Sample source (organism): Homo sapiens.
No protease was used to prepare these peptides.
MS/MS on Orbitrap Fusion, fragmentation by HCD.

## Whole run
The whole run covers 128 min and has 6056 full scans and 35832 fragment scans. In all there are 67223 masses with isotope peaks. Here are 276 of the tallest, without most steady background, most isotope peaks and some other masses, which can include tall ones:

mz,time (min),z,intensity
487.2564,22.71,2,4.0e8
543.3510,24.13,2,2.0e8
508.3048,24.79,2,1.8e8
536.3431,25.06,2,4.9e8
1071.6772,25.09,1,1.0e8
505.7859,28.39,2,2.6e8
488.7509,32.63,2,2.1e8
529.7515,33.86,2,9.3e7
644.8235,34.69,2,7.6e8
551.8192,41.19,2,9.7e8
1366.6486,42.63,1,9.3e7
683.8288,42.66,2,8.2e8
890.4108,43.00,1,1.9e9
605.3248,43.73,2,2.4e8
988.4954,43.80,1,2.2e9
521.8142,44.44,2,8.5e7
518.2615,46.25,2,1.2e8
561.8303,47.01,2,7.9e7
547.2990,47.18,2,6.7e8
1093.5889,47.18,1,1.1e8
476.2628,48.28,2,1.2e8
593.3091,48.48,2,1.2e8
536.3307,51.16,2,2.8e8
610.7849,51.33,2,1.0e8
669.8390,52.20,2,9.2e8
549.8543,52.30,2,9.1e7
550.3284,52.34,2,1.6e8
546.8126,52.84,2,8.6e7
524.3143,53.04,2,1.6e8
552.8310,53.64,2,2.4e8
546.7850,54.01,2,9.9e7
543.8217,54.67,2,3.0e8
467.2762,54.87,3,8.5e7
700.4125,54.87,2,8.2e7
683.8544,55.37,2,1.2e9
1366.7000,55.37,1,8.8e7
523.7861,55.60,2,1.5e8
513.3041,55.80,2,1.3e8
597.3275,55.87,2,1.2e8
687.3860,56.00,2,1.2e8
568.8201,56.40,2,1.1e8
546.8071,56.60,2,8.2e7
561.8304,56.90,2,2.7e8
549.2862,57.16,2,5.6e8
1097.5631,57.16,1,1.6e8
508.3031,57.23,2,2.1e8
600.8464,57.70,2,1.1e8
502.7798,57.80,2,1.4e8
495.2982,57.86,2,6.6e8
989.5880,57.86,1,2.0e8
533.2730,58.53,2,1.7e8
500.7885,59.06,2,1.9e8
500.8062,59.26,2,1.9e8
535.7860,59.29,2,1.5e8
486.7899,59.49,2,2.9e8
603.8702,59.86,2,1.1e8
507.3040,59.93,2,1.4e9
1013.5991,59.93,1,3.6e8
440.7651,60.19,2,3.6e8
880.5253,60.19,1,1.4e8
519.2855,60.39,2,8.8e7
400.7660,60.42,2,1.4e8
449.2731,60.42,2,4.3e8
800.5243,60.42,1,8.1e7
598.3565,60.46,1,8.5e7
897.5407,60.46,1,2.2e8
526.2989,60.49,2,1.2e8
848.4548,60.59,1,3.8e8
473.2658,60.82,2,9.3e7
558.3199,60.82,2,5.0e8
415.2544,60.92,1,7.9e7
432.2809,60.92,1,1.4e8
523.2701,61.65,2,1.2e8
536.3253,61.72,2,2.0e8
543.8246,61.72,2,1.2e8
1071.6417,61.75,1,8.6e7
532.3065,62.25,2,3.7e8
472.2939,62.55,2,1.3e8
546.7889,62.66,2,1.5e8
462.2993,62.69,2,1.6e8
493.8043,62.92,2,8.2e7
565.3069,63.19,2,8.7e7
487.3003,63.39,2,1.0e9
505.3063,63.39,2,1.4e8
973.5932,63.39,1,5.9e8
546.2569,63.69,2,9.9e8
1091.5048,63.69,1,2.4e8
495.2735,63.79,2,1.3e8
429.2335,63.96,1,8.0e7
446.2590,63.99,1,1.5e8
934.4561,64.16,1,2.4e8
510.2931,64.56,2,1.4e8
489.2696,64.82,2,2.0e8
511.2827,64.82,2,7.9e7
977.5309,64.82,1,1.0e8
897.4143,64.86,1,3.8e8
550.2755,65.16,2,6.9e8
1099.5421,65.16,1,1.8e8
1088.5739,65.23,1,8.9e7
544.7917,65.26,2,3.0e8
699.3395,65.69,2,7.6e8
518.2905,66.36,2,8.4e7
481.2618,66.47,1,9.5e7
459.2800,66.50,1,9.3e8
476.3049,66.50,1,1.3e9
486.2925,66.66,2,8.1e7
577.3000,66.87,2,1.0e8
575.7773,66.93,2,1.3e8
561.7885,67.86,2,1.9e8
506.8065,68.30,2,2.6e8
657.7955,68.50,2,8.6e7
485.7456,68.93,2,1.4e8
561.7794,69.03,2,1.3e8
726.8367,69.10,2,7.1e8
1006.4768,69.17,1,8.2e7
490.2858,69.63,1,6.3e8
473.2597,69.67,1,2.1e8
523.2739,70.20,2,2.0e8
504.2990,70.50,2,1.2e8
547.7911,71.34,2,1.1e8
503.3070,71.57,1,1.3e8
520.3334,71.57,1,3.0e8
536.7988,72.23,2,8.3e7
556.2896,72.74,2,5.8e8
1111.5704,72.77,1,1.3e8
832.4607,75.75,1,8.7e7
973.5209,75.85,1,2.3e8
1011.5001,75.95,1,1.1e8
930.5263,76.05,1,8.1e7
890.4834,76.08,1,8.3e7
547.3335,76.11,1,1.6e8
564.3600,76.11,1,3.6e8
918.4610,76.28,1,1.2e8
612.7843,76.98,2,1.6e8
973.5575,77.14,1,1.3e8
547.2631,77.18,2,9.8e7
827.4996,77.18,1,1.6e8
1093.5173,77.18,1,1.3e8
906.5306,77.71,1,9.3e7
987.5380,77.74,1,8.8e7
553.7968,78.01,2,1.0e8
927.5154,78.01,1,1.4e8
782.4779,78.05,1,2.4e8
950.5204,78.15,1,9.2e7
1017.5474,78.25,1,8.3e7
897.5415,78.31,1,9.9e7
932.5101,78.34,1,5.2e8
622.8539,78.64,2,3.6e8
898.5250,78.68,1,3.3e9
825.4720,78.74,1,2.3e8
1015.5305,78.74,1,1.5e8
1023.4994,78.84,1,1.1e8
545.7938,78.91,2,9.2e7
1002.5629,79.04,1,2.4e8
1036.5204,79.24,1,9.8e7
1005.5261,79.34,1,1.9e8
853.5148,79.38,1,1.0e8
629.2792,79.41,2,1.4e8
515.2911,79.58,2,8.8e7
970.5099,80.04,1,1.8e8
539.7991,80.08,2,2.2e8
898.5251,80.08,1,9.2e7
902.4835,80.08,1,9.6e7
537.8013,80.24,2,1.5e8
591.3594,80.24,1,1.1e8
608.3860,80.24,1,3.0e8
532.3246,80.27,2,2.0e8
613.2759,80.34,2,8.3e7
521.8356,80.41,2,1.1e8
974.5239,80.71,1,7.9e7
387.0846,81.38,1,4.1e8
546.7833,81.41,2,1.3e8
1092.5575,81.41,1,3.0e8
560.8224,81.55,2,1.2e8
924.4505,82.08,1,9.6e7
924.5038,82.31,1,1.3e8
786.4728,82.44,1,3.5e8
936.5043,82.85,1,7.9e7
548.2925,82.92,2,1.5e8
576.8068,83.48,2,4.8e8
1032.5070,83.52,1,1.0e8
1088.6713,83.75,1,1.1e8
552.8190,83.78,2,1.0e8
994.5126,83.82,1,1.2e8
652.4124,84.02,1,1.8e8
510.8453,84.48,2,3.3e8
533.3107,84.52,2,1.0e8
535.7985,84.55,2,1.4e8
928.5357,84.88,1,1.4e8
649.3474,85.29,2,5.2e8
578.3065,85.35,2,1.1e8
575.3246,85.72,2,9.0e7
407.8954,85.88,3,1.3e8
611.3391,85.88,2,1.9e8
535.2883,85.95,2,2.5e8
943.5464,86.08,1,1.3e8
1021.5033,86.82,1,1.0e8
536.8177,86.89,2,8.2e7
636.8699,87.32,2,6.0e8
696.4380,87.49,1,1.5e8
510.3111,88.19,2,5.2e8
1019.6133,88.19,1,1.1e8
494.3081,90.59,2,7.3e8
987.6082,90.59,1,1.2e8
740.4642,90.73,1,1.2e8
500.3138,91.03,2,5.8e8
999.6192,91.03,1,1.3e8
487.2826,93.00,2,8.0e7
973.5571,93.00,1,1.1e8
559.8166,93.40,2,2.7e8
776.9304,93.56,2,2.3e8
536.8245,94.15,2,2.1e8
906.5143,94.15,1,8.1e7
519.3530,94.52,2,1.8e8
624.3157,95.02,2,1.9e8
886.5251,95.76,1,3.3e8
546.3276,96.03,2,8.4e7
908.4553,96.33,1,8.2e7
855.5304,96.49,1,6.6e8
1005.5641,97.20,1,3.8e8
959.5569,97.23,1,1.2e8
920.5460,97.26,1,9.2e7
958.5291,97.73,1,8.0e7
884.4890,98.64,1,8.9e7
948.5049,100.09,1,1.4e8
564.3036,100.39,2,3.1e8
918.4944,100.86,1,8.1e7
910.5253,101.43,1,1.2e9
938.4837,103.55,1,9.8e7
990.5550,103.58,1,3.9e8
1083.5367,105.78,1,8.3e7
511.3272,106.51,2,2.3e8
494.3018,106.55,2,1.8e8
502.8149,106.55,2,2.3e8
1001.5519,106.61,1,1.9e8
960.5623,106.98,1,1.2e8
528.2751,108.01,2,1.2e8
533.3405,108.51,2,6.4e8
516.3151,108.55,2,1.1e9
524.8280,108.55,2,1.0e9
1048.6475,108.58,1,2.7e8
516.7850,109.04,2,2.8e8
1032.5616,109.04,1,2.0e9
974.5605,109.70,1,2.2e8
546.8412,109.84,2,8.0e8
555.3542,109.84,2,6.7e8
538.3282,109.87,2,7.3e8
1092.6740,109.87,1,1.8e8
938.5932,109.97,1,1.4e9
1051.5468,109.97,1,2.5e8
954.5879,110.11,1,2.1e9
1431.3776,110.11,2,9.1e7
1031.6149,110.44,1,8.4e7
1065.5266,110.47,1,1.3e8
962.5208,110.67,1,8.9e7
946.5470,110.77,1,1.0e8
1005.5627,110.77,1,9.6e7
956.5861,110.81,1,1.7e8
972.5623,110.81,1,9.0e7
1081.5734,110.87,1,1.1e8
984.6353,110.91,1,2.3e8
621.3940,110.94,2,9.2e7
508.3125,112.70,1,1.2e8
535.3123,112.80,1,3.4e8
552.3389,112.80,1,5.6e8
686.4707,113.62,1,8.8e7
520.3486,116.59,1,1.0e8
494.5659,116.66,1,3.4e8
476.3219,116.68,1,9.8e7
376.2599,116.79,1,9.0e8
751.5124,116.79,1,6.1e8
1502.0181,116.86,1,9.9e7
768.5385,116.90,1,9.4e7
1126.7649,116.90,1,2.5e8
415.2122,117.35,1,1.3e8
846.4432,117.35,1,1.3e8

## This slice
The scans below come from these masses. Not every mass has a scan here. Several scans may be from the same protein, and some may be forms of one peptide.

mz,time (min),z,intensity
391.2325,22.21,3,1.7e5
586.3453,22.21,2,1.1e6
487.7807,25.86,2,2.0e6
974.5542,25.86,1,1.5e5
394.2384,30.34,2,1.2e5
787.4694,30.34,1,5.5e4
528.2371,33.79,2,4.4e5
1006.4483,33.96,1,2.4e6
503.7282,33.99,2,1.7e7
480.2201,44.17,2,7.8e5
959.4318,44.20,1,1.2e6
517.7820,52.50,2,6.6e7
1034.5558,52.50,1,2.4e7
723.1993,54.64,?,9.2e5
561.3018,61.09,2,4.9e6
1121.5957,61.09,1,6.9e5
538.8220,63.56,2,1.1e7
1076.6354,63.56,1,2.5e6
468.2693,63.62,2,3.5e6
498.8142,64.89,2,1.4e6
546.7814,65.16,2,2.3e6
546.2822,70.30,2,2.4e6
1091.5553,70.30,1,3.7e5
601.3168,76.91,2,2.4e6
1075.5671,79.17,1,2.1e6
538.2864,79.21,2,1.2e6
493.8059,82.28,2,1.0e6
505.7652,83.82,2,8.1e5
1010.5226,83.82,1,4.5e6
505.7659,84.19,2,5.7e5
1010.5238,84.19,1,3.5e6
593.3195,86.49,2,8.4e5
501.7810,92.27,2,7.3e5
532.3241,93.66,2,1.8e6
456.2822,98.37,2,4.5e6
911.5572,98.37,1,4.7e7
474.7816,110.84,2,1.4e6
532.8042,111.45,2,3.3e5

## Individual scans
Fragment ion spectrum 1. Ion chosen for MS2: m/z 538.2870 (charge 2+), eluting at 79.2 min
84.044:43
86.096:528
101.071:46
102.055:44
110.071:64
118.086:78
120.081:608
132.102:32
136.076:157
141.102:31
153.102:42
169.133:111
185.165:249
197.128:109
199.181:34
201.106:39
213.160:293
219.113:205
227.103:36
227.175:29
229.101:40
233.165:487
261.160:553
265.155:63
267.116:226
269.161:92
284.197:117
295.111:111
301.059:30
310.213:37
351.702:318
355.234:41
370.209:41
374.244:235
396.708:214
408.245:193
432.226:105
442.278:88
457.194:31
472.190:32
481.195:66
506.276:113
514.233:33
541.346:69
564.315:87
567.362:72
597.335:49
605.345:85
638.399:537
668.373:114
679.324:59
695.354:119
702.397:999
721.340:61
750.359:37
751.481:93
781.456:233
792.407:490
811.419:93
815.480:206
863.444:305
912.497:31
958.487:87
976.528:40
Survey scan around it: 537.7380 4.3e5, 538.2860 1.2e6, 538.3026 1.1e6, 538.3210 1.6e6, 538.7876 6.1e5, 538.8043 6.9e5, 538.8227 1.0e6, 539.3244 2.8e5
Fragment ions:
y1 132.102
y2 269.161
y3 370.209
y5 597.335
y6 668.373
y7 781.456
y8 912.497
b2 295.111
a2 267.116
imm(L/I) 86.096
imm(H) 110.071
imm(Y) 136.076
ID: YMLANLTHL
Match confidence: 0.99
Probable second peptide in the scan: VLAPMFERL/2 at m/z 538.30, with b2 213.160, b3 284.197, y4 564.315, y5 695.354, y6 792.407, y7 863.444, y8 976.528

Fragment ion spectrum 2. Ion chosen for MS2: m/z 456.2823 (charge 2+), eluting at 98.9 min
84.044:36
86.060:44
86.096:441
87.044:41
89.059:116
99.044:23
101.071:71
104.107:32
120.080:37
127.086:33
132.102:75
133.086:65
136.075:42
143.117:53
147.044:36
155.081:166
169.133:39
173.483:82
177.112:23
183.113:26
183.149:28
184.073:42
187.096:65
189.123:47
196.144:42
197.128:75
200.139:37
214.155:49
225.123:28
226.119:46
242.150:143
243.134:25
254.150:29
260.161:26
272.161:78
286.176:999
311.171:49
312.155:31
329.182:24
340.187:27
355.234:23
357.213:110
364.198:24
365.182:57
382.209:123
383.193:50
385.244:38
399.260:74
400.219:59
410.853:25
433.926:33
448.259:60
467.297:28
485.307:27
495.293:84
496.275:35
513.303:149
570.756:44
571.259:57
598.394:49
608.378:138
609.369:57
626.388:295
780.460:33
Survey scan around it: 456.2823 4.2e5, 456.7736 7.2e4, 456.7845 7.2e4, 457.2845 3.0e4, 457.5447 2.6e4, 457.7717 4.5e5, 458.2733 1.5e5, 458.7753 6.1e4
Fragment ions:
y1 132.102
y2 189.123
y3 286.176
y4 399.260
b2 242.150
b3 329.182
b4 400.219
b5 513.303
b6 626.388
b8 780.460
b2-NH3 225.123
b3-H2O 311.171
b3-NH3 312.155
b4-H2O 382.209
b4-NH3 383.193
b5-H2O 495.293
b5-NH3 496.275
b6-H2O 608.378
a1 101.071
a2 214.155
a5 485.307
a6 598.394
PG-CO internal 127.086
PG internal 155.081
LSA-H2O internal 254.150
LSA internal 272.161
LSAI internal 385.244
imm(Q-NH3) 84.044
imm(L/I) 86.096
ID: QLSAILPGL
Match confidence: 0.90

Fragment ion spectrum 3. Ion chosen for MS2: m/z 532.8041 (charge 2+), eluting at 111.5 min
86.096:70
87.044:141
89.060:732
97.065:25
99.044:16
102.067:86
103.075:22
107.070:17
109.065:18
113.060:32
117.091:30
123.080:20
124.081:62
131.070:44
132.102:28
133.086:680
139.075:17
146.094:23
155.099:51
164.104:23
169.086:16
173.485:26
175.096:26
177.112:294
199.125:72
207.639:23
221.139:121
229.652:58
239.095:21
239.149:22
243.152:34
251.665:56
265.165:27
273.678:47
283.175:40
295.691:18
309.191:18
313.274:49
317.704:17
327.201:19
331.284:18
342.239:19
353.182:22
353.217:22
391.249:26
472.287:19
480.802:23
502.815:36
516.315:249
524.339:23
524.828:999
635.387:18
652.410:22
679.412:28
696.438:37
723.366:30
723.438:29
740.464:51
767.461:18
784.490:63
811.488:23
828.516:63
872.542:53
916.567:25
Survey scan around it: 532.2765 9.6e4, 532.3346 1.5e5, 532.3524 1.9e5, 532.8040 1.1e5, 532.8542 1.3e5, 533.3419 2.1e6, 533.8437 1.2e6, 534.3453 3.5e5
Fragment ions:
y1 132.102
y3 342.239
b3 353.182
b6 723.366
imm(L/I) 86.096
ID: [Gln->pyro-Glu]-QLQEQLPLI
Match confidence: 0.75

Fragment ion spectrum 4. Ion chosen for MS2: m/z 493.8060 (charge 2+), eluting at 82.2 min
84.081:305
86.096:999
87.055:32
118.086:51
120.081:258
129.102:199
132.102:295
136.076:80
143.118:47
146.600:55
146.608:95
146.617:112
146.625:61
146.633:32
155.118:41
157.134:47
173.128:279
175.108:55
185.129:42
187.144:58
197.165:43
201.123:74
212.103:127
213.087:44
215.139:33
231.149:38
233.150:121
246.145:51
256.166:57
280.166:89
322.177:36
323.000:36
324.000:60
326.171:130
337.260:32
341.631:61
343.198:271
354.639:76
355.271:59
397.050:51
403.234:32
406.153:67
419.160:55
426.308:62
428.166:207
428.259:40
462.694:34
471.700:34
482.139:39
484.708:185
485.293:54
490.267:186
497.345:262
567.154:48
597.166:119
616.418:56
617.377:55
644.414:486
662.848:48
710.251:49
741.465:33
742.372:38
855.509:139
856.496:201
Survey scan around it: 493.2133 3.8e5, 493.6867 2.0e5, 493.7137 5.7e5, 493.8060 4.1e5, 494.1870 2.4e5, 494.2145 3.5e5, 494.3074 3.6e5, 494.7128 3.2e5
Fragment ions:
y1 132.102
y2 246.145
y3 343.198
y4 490.267
b3 355.271
b4 426.308
b5 497.345
b6 644.414
b7 741.465
b8 855.509
b8++ 428.259
y3-NH3 326.171
b3-H2O 337.260
a6 616.418
prec-NH3++ 485.293
LA-CO internal 157.134
LA internal 185.129
PN internal 212.103
LAA internal 256.166
LAAF internal 403.234
imm(K-NH3) 84.081
imm(L/I) 86.096
imm(N) 87.055
imm(F) 120.081
ID: KLLAAFPNL
Match confidence: 0.99

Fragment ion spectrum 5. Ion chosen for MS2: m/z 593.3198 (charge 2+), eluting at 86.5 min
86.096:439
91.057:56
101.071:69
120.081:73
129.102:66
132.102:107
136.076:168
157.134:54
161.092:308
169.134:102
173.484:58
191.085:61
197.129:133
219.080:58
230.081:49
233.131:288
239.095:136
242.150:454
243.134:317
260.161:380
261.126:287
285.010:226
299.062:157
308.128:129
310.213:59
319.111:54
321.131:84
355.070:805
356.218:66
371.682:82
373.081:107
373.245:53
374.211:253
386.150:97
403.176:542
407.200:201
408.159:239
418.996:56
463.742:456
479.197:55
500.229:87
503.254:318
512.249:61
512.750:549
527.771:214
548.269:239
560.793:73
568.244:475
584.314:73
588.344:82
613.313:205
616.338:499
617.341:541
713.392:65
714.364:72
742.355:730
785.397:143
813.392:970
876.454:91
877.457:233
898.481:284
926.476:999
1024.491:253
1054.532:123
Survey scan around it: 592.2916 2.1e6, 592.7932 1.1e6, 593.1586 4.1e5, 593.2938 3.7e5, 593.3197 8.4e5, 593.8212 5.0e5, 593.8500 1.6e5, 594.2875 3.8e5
Fragment ions:
y1 132.102
y2 260.161
y3 373.245
y8 898.481
b3 403.176
b4 500.229
b5 613.313
b6 742.355
b6++ 371.682
b7 813.392
b7++ 407.200
b8 926.476
b8++ 463.742
b9 1054.532
b9++ 527.771
y2-H2O 242.150
y2-NH3 243.134
y3-NH3 356.218
b3-NH3 386.150
a6 714.364
a7 785.397
prec-H2O++ 584.314
imm(L/I) 86.096
imm(Q) 101.071
ID: RMDPLEAIQL
Match confidence: 0.99

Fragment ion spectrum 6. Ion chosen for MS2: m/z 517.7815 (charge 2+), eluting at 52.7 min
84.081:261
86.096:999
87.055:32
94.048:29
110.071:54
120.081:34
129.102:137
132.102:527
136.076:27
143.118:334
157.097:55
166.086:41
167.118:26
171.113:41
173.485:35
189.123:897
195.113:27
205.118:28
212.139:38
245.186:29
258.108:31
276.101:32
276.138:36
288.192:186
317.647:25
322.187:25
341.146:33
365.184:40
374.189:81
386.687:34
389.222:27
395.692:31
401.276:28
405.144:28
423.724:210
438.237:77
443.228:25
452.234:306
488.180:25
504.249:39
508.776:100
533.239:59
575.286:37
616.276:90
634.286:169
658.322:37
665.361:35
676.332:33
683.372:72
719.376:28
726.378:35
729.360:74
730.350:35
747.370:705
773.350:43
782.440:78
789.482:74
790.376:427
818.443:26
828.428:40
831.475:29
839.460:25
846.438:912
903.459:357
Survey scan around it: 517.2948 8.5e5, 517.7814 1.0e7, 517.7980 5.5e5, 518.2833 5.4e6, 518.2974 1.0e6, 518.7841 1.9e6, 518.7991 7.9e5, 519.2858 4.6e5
Fragment ions:
y1 132.102
y2 189.123
y3 288.192
y4 401.276
b2 276.138
b4 533.239
b5 634.286
b5++ 317.647
b6 747.370
b6++ 374.189
b7 846.438
b7++ 423.724
b8 903.459
b8++ 452.234
y2-H2O 171.113
b2-CH4SO 212.139
b5-H2O 616.276
b6-CH4SO 683.372
b6-H2O 729.360
b6-NH3 730.350
b6-H2O++ 365.184
b7-CH4SO 782.440
b7-H2O 828.428
b8-CH4SO 839.460
b8-H2O++ 443.228
a6 719.376
a7 818.443
prec-H2O++ 508.776
VG-CO internal 129.102
VG internal 157.097
QE internal 258.108
M[Oxidation]Q internal 276.101
M[Oxidation]QE internal 405.144
imm(K-NH3) 84.081
imm(L/I) 86.096
ID: KM[Oxidation]QETLVGL
Match confidence: 0.99

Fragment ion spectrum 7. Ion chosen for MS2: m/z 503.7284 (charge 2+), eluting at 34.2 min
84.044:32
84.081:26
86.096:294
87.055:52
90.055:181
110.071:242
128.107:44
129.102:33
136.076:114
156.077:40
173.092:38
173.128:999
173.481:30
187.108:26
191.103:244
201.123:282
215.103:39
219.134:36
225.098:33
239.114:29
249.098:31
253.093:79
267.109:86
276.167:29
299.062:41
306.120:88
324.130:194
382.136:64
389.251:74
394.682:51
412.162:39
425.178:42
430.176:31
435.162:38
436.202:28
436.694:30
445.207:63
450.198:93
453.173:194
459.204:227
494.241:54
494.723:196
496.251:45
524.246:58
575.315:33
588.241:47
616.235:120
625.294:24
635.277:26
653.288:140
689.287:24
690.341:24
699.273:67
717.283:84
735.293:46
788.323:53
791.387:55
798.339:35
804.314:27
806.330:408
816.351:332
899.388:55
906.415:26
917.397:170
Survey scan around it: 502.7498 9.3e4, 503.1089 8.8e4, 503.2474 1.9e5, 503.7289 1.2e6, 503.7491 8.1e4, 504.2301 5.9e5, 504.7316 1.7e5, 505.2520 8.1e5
Fragment ions:
y1 90.055
y2 191.103
y6 735.293
y7 806.330
b2 201.123
b5 524.246
b6 653.288
b7 816.351
b8 917.397
b8++ 459.204
y2-H2O 173.092
y6-H2O 717.283
y7-H2O 788.323
b6-H2O 635.277
b7-H2O 798.339
b8-H2O 899.388
b8-H2O++ 450.198
a2 173.128
a5 496.251
a6 625.294
prec-H2O++ 494.723
DH-CO internal 225.098
HE-CO internal 239.114
HE-H2O internal 249.098
DH internal 253.093
HE internal 267.109
ADH internal 324.130
DHE internal 382.136
ADHE internal 453.173
imm(E-H2O) 84.044
imm(L/I) 86.096
imm(H) 110.071
imm(Y) 136.076
ID: SLADHEYTA
Match confidence: 0.99

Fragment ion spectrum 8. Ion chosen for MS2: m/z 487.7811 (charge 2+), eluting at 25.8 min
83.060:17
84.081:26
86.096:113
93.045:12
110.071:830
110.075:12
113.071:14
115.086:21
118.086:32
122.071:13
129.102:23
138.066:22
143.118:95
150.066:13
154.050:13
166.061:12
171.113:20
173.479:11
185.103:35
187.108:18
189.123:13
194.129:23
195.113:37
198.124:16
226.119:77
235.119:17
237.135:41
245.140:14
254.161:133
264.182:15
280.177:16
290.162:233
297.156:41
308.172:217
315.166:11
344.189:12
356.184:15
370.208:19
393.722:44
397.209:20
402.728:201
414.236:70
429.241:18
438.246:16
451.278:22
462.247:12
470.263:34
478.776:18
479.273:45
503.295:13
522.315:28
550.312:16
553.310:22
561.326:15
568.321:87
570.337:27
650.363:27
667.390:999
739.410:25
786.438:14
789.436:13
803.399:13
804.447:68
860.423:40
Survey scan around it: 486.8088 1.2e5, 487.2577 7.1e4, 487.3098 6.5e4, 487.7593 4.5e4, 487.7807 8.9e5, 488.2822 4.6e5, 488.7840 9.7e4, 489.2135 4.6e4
Fragment ions:
y1 118.086
y2 189.123
y4 414.236
y5 570.337
y6 667.390
y7 804.447
y7++ 402.728
b2 171.113
b3 308.172
b5 561.326
b7 786.438
b7++ 393.722
b8++ 429.241
y4-NH3 397.209
y5-NH3 553.310
y6-NH3 650.363
b3-H2O 290.162
a2 143.118
a3 280.177
prec-H2O++ 478.776
PQ-CO internal 198.124
PQ internal 226.119
HP internal 235.119
PR internal 254.161
PQA internal 297.156
PRPQ internal 479.273
PRPQA internal 550.312
imm(L/I) 86.096
imm(H) 110.071
ID: GLHPRPQAV
Match confidence: 0.99

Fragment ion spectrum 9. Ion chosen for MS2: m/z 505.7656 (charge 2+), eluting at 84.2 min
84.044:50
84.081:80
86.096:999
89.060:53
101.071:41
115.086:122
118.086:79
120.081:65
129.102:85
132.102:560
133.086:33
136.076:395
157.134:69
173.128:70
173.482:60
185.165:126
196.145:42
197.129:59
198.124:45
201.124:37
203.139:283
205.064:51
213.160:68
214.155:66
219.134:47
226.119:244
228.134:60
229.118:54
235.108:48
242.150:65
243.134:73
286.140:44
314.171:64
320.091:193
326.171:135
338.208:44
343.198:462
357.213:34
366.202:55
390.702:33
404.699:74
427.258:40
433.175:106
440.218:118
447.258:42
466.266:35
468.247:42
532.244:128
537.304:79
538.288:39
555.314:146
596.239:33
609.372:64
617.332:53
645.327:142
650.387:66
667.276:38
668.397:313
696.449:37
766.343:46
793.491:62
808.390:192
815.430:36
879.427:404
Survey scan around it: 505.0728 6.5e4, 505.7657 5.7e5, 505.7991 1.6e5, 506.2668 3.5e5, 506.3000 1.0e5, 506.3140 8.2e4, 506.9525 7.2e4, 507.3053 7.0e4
Fragment ions:
y1 132.102
y2 203.139
y3 366.202
b2 213.160
b5 532.244
b6 645.327
b7 808.390
b8 879.427
b5-CH4SO 468.247
b8-CH4SO 815.430
a2 185.165
a6 617.332
LD-CO internal 201.124
GM[Oxidation] internal 205.064
LD internal 229.118
YA internal 235.108
LDG internal 286.140
DGM[Oxidation] internal 320.091
LDGM[Oxidation] internal 433.175
imm(L/I) 86.096
imm(Y) 136.076
ID: VLDGM[Oxidation]IYAI
Match confidence: 0.98

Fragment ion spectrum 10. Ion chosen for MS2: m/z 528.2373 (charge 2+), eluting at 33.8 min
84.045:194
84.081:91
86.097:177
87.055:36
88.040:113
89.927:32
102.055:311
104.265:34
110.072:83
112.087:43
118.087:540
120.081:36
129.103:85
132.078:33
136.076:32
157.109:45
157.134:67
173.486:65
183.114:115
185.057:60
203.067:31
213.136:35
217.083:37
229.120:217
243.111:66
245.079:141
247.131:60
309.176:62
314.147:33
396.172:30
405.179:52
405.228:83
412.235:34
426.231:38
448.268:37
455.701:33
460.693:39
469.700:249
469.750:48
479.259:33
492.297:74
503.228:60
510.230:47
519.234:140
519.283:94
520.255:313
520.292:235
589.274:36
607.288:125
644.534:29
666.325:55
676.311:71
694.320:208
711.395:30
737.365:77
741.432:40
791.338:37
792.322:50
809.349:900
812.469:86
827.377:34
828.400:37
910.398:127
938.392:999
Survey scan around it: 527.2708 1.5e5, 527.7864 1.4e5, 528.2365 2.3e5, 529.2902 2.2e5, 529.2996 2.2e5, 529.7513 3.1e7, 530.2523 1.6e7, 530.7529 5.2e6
Fragment ions:
y1 118.087
y2 247.131
b3 405.228
b4 520.255
b5 607.288
b6 694.320
b7 809.349
b7++ 405.179
b8 938.392
b8++ 469.700
y2-H2O 229.120
b4-NH3 503.228
b5-H2O 589.274
b6-H2O 676.311
b7-H2O 791.338
b7-NH3 792.322
b7-H2O++ 396.172
b8-H2O++ 460.693
a6 666.325
a8 910.398
prec-H2O++ 519.234
DS-H2O internal 185.057
DS internal 203.067
DE-CO internal 217.083
DE internal 245.079
imm(E-H2O) 84.045
imm(D) 88.040
imm(E) 102.055
imm(R-NH3) 112.087
imm(F) 120.081
ID: RTFDSSDEV
Match confidence: 0.99
Probable second peptide in the scan: NQAIRQPEV/2 at m/z 527.79, with b2 243.111, b3 314.147, b6 711.395, y6 741.432, y7 812.469

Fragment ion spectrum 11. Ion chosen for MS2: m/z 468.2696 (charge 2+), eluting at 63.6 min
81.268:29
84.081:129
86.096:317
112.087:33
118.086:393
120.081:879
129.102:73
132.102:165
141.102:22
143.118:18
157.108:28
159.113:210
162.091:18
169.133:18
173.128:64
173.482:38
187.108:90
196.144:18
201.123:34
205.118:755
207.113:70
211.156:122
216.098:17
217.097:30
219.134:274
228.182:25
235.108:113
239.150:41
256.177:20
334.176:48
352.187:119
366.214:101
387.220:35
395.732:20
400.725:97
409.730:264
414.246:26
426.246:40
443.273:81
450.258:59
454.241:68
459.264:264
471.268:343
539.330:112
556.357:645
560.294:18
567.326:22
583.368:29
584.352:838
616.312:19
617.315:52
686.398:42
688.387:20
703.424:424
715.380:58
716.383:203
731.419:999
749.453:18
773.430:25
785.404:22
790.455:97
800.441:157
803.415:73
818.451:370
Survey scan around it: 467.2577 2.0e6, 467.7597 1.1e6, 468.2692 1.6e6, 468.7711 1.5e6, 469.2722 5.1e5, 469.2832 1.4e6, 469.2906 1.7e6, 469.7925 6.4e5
Fragment ions:
y1 118.086
y2 205.118
y3 352.187
b2 256.177
b4 414.246
b5 471.268
b6 584.352
b7 731.419
b7++ 366.214
b8 818.451
b8++ 409.730
y2-H2O 187.108
y3-H2O 334.176
b2-NH3 239.150
b5-NH3 454.241
b6-NH3 567.326
b8-H2O 800.441
b8-H2O++ 400.725
a2 228.182
a5 443.273
a6 556.357
a7 703.424
a8 790.455
prec-H2O++ 459.264
VT-CO internal 173.128
VT internal 201.123
FS-CO internal 207.113
TGG internal 216.098
FS-H2O internal 217.097
FS internal 235.108
imm(L/I) 86.096
imm(R-NH3) 112.087
imm(F) 120.081
ID: RVTGGIFSV
Match confidence: 0.99

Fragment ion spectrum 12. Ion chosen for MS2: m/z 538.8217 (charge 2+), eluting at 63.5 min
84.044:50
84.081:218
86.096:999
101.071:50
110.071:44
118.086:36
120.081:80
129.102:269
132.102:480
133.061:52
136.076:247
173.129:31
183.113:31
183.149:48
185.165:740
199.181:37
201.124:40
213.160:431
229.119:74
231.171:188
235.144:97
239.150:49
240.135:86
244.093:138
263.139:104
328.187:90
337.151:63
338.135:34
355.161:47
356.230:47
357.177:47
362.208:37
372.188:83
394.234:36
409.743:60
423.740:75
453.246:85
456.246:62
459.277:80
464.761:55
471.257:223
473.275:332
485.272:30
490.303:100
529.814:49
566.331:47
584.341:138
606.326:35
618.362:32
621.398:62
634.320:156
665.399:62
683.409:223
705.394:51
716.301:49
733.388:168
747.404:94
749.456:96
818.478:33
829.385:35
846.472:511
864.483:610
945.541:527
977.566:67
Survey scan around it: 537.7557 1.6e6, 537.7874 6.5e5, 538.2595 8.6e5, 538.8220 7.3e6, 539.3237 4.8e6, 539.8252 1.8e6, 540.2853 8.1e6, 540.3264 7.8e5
Fragment ions:
y1 132.102
y2 231.171
y3 394.234
y5 621.398
y6 749.456
y7 864.483
y8 977.566
b2 213.160
b3 328.187
b4 456.246
b5 584.341
b6 683.409
b7 846.472
b7++ 423.740
b8 945.541
b8++ 473.275
b5-H2O 566.331
b6-H2O 665.399
b8-NH3++ 464.761
a2 185.165
a7 818.478
prec-H2O++ 529.814
LD-CO internal 201.124
LD internal 229.119
VY-CO internal 235.144
DQ internal 244.093
VY internal 263.139
QKV internal 356.230
LDQ internal 357.177
VYV internal 362.208
DQK internal 372.188
DQKV internal 471.257
LDQK internal 485.272
KVYV internal 490.303
imm(Q-NH3) 84.044
imm(K-NH3) 84.081
imm(L/I) 86.096
imm(Q) 101.071
imm(Y) 136.076
ID: VLDQKVYVI
Match confidence: 0.99

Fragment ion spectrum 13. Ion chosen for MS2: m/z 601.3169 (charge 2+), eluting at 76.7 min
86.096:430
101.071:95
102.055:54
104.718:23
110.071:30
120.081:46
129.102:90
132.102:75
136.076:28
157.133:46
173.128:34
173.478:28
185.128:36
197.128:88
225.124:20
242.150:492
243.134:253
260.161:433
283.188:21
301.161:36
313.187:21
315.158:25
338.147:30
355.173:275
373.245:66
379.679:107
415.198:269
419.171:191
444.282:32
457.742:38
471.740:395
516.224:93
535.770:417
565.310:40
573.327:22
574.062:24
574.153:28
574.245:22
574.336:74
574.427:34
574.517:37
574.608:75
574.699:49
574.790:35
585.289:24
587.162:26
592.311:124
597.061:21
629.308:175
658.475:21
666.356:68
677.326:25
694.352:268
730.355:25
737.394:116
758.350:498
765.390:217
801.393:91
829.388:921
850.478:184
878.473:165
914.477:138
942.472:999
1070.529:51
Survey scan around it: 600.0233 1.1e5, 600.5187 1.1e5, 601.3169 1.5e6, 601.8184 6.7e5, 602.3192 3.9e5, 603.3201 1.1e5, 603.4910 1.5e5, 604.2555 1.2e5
Relative to scan 5, the neutral mass is about 15.99 Da heavier. Shared peaks include that scan's y1, y2 and y3. Shifted by that mass, divided by the ion's charge: that scan's b3 to 419.171, b4 to 516.224, b5 to 629.308, b6 to 758.350, b6++ to 379.679.
Fragment ions:
y1 132.102
y2 260.161
y3 373.245
y4 444.282
y5 573.327
b3 419.171
b4 516.224
b5 629.308
b5++ 315.158
b6 758.350
b6++ 379.679
b7 829.388
b7++ 415.198
b8 942.472
b8++ 471.740
b9 1070.529
b9++ 535.770
y2-H2O 242.150
y2-NH3 243.134
b3-CH4SO 355.173
b5-CH4SO 565.310
b6-CH4SO 694.352
b7-CH4SO 765.390
b8-CH4SO 878.473
a6 730.355
a7 801.393
a8 914.477
prec-H2O++ 592.311
AI-CO internal 157.133
AI internal 185.128
AIQ internal 313.187
imm(L/I) 86.096
imm(Q) 101.071
imm(E) 102.055
ID: RM[Oxidation]DPLEAIQL
Match confidence: 0.99

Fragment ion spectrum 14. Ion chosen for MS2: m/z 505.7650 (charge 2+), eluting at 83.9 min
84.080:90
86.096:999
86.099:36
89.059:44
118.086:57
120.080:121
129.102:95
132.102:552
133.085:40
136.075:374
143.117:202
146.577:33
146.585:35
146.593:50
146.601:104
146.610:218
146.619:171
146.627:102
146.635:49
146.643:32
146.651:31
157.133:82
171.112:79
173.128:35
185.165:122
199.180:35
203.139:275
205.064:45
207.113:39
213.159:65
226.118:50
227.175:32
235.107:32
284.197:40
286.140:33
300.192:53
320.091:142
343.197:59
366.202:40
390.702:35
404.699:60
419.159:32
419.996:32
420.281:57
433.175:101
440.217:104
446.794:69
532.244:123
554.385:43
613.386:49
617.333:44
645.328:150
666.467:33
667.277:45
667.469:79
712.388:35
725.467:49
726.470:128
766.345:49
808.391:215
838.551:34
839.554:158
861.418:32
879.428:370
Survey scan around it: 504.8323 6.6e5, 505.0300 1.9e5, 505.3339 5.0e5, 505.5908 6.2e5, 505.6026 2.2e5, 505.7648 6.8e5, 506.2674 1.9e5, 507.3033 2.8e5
The same precursor as scan 9 and at about the same time. Recurring here: scan 9's b2, b5, b6, b7, b8, y1, y2 and y3.
Fragment ions:
y1 132.102
y2 203.139
y3 366.202
b2 213.159
b5 532.244
b6 645.328
b7 808.391
b8 879.428
b8-H2O 861.418
a2 185.165
a3 300.192
a6 617.333
GM[Oxidation] internal 205.064
YA-CO internal 207.113
YA internal 235.107
LDG internal 286.140
DGM[Oxidation] internal 320.091
LDGM[Oxidation] internal 433.175
imm(L/I) 86.096
imm(Y) 136.075
ID: VLDGM[Oxidation]IYAI
Match confidence: 0.99
Probable second peptide in the scan: GILLRLPQV/2 at m/z 504.83, with y1 118.086, b2 171.112, b3 284.197, y3 343.197, b6 666.467, y6 725.467, y7 838.551

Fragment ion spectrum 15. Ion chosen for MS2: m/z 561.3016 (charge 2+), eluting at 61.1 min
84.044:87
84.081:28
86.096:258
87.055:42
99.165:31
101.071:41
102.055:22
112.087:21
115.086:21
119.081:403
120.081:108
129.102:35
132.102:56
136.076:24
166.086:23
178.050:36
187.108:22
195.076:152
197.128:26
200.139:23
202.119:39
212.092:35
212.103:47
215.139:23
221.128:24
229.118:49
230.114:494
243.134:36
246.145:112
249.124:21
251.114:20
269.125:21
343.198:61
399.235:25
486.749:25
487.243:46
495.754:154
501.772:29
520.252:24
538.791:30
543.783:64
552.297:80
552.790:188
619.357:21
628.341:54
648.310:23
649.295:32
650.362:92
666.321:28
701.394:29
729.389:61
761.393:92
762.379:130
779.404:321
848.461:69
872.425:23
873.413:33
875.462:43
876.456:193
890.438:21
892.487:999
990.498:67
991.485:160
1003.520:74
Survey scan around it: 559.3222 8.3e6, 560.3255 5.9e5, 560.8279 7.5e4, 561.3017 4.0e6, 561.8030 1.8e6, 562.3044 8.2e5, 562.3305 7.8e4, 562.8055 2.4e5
Fragment ions:
y1 132.102
y2 246.145
y5 650.362
y6 779.404
y7 892.487
b2 230.114
b3 343.198
b5 628.341
b6 729.389
b7 876.456
b8 990.498
b8++ 495.754
y2-NH3 229.118
y6-H2O 761.393
y6-NH3 762.379
y7-NH3 875.462
y8-NH3 1003.520
y8-H2O++ 501.772
b2-H2O 212.103
b8-H2O++ 486.749
b8-NH3++ 487.243
a2 202.119
a6 701.394
a7 848.461
prec-H2O++ 552.297
prec-NH3++ 552.790
LE-CO internal 215.139
TF-CO internal 221.128
LE internal 243.134
TF internal 249.124
LER internal 399.235
imm(E-H2O) 84.044
imm(L/I) 86.096
imm(N) 87.055
imm(Q) 101.071
imm(E) 102.055
imm(R-NH3) 112.087
imm(F) 120.081
ID: TQLERTFNL
Match confidence: 0.99

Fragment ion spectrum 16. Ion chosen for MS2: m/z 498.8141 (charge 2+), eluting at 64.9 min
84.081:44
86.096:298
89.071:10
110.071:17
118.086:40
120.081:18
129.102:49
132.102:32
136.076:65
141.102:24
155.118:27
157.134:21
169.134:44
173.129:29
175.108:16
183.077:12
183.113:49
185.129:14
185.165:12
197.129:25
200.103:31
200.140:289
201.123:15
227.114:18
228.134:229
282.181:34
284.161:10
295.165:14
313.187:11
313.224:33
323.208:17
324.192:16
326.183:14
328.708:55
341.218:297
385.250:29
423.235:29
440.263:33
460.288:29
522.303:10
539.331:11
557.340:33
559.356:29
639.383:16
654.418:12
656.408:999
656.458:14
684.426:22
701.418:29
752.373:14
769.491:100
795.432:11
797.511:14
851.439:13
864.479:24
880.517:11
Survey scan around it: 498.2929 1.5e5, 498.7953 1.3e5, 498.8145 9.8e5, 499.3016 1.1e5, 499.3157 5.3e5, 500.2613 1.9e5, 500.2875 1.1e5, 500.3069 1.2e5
Fragment ions:
y1 118.086
y4 460.288
y5 559.356
y6 656.408
y6++ 328.708
y7 769.491
y7++ 385.250
b2 228.134
b3 341.218
y6-NH3 639.383
b3-H2O 323.208
b3-NH3 324.192
a2 200.140
a3 313.224
PV-CO internal 169.134
PV internal 197.129
PVS internal 284.161
PVSR internal 440.263
PVSRV internal 539.331
imm(L/I) 86.096
ID: NLIPVSRVV
Match confidence: 0.99

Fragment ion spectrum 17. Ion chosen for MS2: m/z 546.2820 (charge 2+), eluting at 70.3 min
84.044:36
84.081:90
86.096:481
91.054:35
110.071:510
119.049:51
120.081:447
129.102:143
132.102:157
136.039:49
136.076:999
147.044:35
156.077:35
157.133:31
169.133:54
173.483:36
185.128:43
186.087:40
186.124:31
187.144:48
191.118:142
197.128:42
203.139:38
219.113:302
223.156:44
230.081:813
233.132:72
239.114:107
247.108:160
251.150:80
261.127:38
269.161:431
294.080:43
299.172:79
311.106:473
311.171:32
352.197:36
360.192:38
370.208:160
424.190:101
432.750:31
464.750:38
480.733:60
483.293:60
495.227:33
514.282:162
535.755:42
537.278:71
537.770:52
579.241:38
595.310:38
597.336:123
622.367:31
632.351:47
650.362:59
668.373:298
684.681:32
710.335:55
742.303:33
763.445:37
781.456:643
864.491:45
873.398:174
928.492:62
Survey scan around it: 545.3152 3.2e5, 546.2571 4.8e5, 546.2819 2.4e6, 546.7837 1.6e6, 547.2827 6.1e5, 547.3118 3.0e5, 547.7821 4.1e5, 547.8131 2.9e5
Against scan 1, the neutral mass is about 15.99 Da heavier. Recurring here: scan 1's y1, y2, y3, y5, y6 and y7. Moved by the same mass: that scan's b2 to 311.106, y8 to 928.492.
Fragment ions:
y1 132.102
y2 269.161
y3 370.208
y4 483.293
y5 597.336
y5++ 299.172
y6 668.373
y7 781.456
y8 928.492
y8++ 464.750
b2 311.106
b3 424.190
b4 495.227
b8++ 480.733
y2-H2O 251.150
y3-H2O 352.197
y6-H2O 650.362
y7-H2O 763.445
y8-CH4SO 864.491
y8-CH4SO++ 432.750
b2-CH4SO 247.108
b3-CH4SO 360.192
prec-CH4SO++ 514.282
prec-H2O++ 537.278
prec-NH3++ 537.770
LA-CO internal 157.133
LA internal 185.128
AN internal 186.087
M[Oxidation]L-CO internal 233.132
TH internal 239.114
M[Oxidation]L internal 261.127
imm(L/I) 86.096
imm(H) 110.071
imm(Y) 136.076
ID: YM[Oxidation]LANLTHL
Match confidence: 0.99

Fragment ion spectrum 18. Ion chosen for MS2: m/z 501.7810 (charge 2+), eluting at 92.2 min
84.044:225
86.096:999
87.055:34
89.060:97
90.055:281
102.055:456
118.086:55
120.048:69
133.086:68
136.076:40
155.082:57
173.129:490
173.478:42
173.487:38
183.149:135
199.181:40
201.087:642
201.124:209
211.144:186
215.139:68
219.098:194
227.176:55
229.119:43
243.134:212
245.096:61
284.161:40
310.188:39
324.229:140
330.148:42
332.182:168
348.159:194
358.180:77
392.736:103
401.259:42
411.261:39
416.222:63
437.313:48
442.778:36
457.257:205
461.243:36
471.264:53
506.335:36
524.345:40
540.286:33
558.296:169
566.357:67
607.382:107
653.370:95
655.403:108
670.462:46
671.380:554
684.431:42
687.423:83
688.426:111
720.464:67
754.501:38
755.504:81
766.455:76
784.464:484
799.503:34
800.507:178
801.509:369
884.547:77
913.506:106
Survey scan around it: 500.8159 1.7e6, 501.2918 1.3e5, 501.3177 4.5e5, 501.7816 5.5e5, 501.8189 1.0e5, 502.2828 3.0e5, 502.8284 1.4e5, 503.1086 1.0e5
Fragment ions:
y1 90.055
y2 219.098
y3 332.182
y6 655.403
b2 201.124
b3 348.159
b5 558.296
b6 671.380
b7 784.464
b8 913.506
y2-H2O 201.087
b3-CH4SO 284.161
b3-H2O 330.148
b5-H2O 540.286
b6-CH4SO 607.382
b6-H2O 653.370
b7-CH4SO 720.464
b7-H2O 766.455
a2 173.129
PL-CO internal 183.149
LL-CO internal 199.181
PL internal 211.144
LE-CO internal 215.139
LL internal 227.176
LE internal 243.134
M[Oxidation]P internal 245.096
PLL internal 324.229
LM[Oxidation]P internal 358.180
PLLL internal 437.313
LM[Oxidation]PL internal 471.264
PLLLE internal 566.357
imm(E-H2O) 84.044
imm(L/I) 86.096
imm(E) 102.055
ID: SLM[Oxidation]PLLLEA
Match confidence: 0.99

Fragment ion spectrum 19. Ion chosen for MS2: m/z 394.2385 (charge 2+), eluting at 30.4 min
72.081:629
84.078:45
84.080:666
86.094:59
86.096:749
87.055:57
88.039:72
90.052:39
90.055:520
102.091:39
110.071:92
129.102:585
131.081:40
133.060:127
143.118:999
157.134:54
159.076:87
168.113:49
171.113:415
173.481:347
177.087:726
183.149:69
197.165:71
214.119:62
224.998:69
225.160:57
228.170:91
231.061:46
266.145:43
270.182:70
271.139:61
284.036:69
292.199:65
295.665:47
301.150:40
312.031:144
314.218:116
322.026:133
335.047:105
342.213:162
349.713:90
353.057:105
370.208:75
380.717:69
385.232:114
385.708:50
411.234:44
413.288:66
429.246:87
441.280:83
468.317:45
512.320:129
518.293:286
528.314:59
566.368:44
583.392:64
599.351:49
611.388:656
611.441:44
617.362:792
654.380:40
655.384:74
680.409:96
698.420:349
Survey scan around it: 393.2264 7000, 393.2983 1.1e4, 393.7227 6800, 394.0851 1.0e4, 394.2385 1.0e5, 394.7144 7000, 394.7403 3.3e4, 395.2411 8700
Fragment ions:
y1 90.055
y2 177.087
y6 518.293
y7 617.362
b2 171.113
b3 270.182
b6 512.320
b7 611.388
b8 698.420
b8++ 349.713
y2-H2O 159.076
y7-H2O 599.351
b8-H2O 680.409
a2 143.118
a7 583.392
prec-H2O++ 385.232
GGV internal 214.119
VK internal 228.170
GGVS internal 301.150
VKGG internal 342.213
imm(V) 72.081
imm(K-NH3) 84.080
imm(L/I) 86.096
ID: GLVKGGVSA
Match confidence: 0.99

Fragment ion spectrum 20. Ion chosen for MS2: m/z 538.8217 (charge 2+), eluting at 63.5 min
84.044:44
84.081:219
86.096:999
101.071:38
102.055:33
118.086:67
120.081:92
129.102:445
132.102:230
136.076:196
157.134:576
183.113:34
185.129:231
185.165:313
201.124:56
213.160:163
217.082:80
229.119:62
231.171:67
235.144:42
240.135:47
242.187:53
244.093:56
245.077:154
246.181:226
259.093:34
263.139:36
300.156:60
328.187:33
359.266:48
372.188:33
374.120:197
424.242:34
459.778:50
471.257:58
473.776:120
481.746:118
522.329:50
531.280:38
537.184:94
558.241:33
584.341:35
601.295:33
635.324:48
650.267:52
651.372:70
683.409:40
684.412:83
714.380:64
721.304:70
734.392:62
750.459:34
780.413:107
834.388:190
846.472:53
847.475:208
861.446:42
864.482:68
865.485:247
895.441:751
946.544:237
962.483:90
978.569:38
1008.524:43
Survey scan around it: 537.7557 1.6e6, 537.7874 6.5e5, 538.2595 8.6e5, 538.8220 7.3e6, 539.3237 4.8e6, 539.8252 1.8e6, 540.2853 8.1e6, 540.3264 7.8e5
Same precursor as scan 12 and at about the same time. Recurring here: scan 12's b2, b3, b5, b6, b7, y1, y2 and y7.
Fragment ions:
y1 132.102
y2 231.171
y7 864.482
b2 213.160
b3 328.187
b5 584.341
b6 683.409
b7 846.472
a2 185.165
DQK internal 372.188
DQKV internal 471.257
imm(Q-NH3) 84.044
imm(K-NH3) 84.081
imm(L/I) 86.096
imm(Q) 101.071
imm(Y) 136.076
ID: VLDQKVYVI
Match confidence: 0.99

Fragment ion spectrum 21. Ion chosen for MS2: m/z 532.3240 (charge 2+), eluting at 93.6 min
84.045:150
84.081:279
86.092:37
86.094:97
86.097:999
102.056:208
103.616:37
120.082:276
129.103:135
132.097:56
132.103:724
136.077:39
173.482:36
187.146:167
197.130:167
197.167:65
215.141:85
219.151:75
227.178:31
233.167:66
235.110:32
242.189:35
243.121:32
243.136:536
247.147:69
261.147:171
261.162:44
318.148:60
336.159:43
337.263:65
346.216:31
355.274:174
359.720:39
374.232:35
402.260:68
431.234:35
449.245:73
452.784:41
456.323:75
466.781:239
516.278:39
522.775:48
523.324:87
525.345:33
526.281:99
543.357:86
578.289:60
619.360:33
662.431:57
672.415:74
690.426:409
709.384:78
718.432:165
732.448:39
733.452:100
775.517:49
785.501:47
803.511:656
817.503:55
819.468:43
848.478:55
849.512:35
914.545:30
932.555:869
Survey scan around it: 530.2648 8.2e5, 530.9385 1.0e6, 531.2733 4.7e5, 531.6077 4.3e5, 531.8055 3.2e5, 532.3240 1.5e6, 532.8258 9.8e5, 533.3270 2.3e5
Fragment ions:
y1 132.103
y2 261.147
y3 374.232
y6 709.384
b2 242.189
b3 355.274
b4 456.323
b5 543.357
b6 690.426
b7 803.511
b7++ 402.260
b8 932.555
b8++ 466.781
y2-H2O 243.136
b3-H2O 337.263
b5-H2O 525.345
b6-H2O 672.415
b7-H2O 785.501
b8-H2O 914.545
a6 662.431
a7 775.517
prec-H2O++ 523.324
IT-CO internal 187.146
IT-H2O internal 197.130
IT internal 215.141
LI internal 227.178
FL-CO internal 233.167
SF internal 235.110
FL internal 261.162
TSF-H2O internal 318.148
TSF internal 336.159
ITSF internal 449.245
imm(E-H2O) 84.045
imm(K-NH3) 84.081
imm(L/I) 86.097
imm(E) 102.056
imm(F) 120.082
ID: KLITSFLEL
Match confidence: 0.99

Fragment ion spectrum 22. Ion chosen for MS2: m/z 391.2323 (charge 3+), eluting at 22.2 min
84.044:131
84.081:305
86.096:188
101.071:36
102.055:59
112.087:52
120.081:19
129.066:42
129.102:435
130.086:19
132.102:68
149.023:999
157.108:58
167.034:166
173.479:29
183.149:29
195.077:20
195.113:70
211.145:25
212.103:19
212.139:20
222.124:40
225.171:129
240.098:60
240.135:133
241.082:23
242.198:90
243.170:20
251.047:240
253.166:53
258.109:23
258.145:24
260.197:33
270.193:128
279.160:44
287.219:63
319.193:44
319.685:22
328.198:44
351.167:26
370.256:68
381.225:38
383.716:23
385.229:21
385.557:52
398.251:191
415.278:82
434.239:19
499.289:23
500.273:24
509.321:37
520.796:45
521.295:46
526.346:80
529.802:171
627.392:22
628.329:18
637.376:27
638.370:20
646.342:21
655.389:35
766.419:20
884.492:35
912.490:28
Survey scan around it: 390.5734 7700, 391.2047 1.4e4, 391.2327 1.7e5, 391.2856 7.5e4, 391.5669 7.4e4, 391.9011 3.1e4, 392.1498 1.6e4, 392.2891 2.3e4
Fragment ions:
y1 132.102
y2 260.197
y5 646.342
b2 270.193
b3 398.251
b4 526.346
b5 655.389
b5++ 328.198
b7 912.490
b8++ 520.796
y2-NH3 243.170
y4-H2O 499.289
y4-NH3 500.273
y5-H2O 628.329
y7-H2O 884.492
b2-NH3 253.166
b3-NH3 381.225
b4-NH3 509.321
b5-H2O 637.376
b5-H2O++ 319.193
b5-NH3++ 319.685
b6-NH3 766.419
b6-NH3++ 383.716
a2 242.198
a3 370.256
a5 627.392
prec-H2O+++ 385.229
prec-NH3+++ 385.557
imm(E-H2O) 84.044
imm(K-NH3) 84.081
imm(L/I) 86.096
imm(Q) 101.071
imm(E) 102.055
imm(R-NH3) 112.087
b8++ iso1 521.295
ID: RLQKEQEKL
Match confidence: 0.99

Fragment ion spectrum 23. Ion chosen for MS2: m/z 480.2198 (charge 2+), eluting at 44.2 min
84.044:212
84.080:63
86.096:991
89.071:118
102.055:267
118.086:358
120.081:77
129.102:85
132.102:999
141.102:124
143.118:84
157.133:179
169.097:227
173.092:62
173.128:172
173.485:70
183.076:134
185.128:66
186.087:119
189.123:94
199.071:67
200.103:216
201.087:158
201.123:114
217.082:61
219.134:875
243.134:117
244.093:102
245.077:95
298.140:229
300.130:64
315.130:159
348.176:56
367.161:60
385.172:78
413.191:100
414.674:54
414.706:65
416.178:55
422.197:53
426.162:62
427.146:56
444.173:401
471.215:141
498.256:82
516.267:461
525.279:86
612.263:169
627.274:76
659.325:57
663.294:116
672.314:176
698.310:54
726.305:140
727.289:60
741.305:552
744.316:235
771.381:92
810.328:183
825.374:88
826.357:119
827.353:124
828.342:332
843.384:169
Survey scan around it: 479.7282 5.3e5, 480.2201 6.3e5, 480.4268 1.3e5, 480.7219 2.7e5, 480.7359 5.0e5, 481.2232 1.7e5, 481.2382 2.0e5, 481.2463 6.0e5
Fragment ions:
y1 132.102
y2 219.134
y3 348.176
y5 516.267
b2 200.103
b3 315.130
b4 444.173
b6 612.263
b7 741.305
b8 828.342
y2-H2O 201.123
y5-H2O 498.256
b2-NH3 183.076
b4-H2O 426.162
b4-NH3 427.146
b8-H2O 810.328
a4 416.178
prec-H2O++ 471.215
PA-CO internal 141.102
PA internal 169.097
AE-CO internal 173.092
ES-H2O internal 199.071
AE internal 201.087
ES internal 217.082
QD internal 244.093
DE internal 245.077
EPA internal 298.140
PAES internal 385.172
imm(E-H2O) 84.044
imm(L/I) 86.096
imm(E) 102.055
ID: AQDEPAESL
Match confidence: 0.99
Probable second peptide in the scan: GQNPTEAEL/2 at m/z 479.73, with b2 186.087, b3 300.130, b6 627.274, y6 659.325, b7 698.310, b8 827.353

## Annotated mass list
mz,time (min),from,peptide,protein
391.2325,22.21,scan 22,RLQKEQEKL,EIF4B
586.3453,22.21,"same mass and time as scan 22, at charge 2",RLQKEQEKL,EIF4B
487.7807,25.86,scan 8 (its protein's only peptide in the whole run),GLHPRPQAV,SLC38A10 (rests on one peptide)
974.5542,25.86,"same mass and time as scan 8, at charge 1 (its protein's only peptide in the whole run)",GLHPRPQAV,SLC38A10 (rests on one peptide)
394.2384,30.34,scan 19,GLVKGGVSA,TMEM263
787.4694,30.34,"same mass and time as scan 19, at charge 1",GLVKGGVSA,TMEM263
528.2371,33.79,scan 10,RTFDSSDEV,PHF8
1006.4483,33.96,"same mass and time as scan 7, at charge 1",SLADHEYTA,PHF8 (or a close relative)
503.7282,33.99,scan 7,SLADHEYTA,PHF8 (or a close relative)
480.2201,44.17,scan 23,AQDEPAESL,CBX4
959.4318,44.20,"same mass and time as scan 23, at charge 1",AQDEPAESL,CBX4
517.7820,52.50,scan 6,KM[Oxidation]QETLVGL,MAD1L1
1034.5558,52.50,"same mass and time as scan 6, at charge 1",KM[Oxidation]QETLVGL,MAD1L1
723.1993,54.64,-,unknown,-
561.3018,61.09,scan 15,TQLERTFNL,SP110
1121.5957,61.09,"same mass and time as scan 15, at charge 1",TQLERTFNL,SP110
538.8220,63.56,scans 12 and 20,VLDQKVYVI,KLHL28
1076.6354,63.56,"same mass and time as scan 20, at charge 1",VLDQKVYVI,KLHL28
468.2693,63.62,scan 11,RVTGGIFSV,TMEM263
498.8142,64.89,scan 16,NLIPVSRVV,SP110
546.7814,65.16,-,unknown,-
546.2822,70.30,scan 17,YM[Oxidation]LANLTHL,KLHL28
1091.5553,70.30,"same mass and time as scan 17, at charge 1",YM[Oxidation]LANLTHL,KLHL28
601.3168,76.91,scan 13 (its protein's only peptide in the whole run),RM[Oxidation]DPLEAIQL,TSPYL1 (rests on one peptide)
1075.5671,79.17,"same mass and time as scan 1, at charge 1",YMLANLTHL,KLHL28
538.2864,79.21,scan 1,YMLANLTHL,KLHL28
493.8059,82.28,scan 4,KLLAAFPNL,KLHDC10
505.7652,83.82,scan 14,VLDGM[Oxidation]IYAI,KLHL28
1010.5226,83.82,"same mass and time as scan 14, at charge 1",VLDGM[Oxidation]IYAI,KLHL28
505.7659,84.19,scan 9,VLDGM[Oxidation]IYAI,KLHL28
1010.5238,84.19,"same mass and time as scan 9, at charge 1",VLDGM[Oxidation]IYAI,KLHL28
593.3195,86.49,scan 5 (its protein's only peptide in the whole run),RMDPLEAIQL,TSPYL1 (rests on one peptide)
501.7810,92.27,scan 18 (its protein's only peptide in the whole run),SLM[Oxidation]PLLLEA,CACUL1 (rests on one peptide)
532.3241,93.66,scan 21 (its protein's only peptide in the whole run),KLITSFLEL,CYBC1 (rests on one peptide)
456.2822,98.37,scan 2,QLSAILPGL,PRAMEF13 (or a close relative)
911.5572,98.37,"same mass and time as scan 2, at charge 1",QLSAILPGL,PRAMEF13 (or a close relative)
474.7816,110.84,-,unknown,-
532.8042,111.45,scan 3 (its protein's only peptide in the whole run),[Gln->pyro-Glu]-QLQEQLPLI (uncertain),"EPHB3, if the peptide is right (rests on one peptide)"

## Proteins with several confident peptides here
- Scans 1, 9, 12, 14, 17 and 20: 3 peptides of Kelch-like protein 28 (KLHL28, Q9NXS3). These scans cover residues 8-16, 328-336 and 430-438 of its 571 residues.
- Scans 7 and 10: 2 peptides of Histone lysine demethylase PHF8 (PHF8, Q9UPP1). These scans cover residues 130-138 and 984-992 of its 1060 residues. 1 of the peptides could also come from a close relative.
- Scans 11 and 19: 2 peptides of Transmembrane protein 263 (TMEM263, Q8WUH6). These scans cover residues 37-45 and 81-89 of its 116 residues.
- Scans 15 and 16: 2 peptides of Sp110 nuclear body protein (SP110, Q9HB58). These scans cover residues 57-65 and 70-78 of its 689 residues.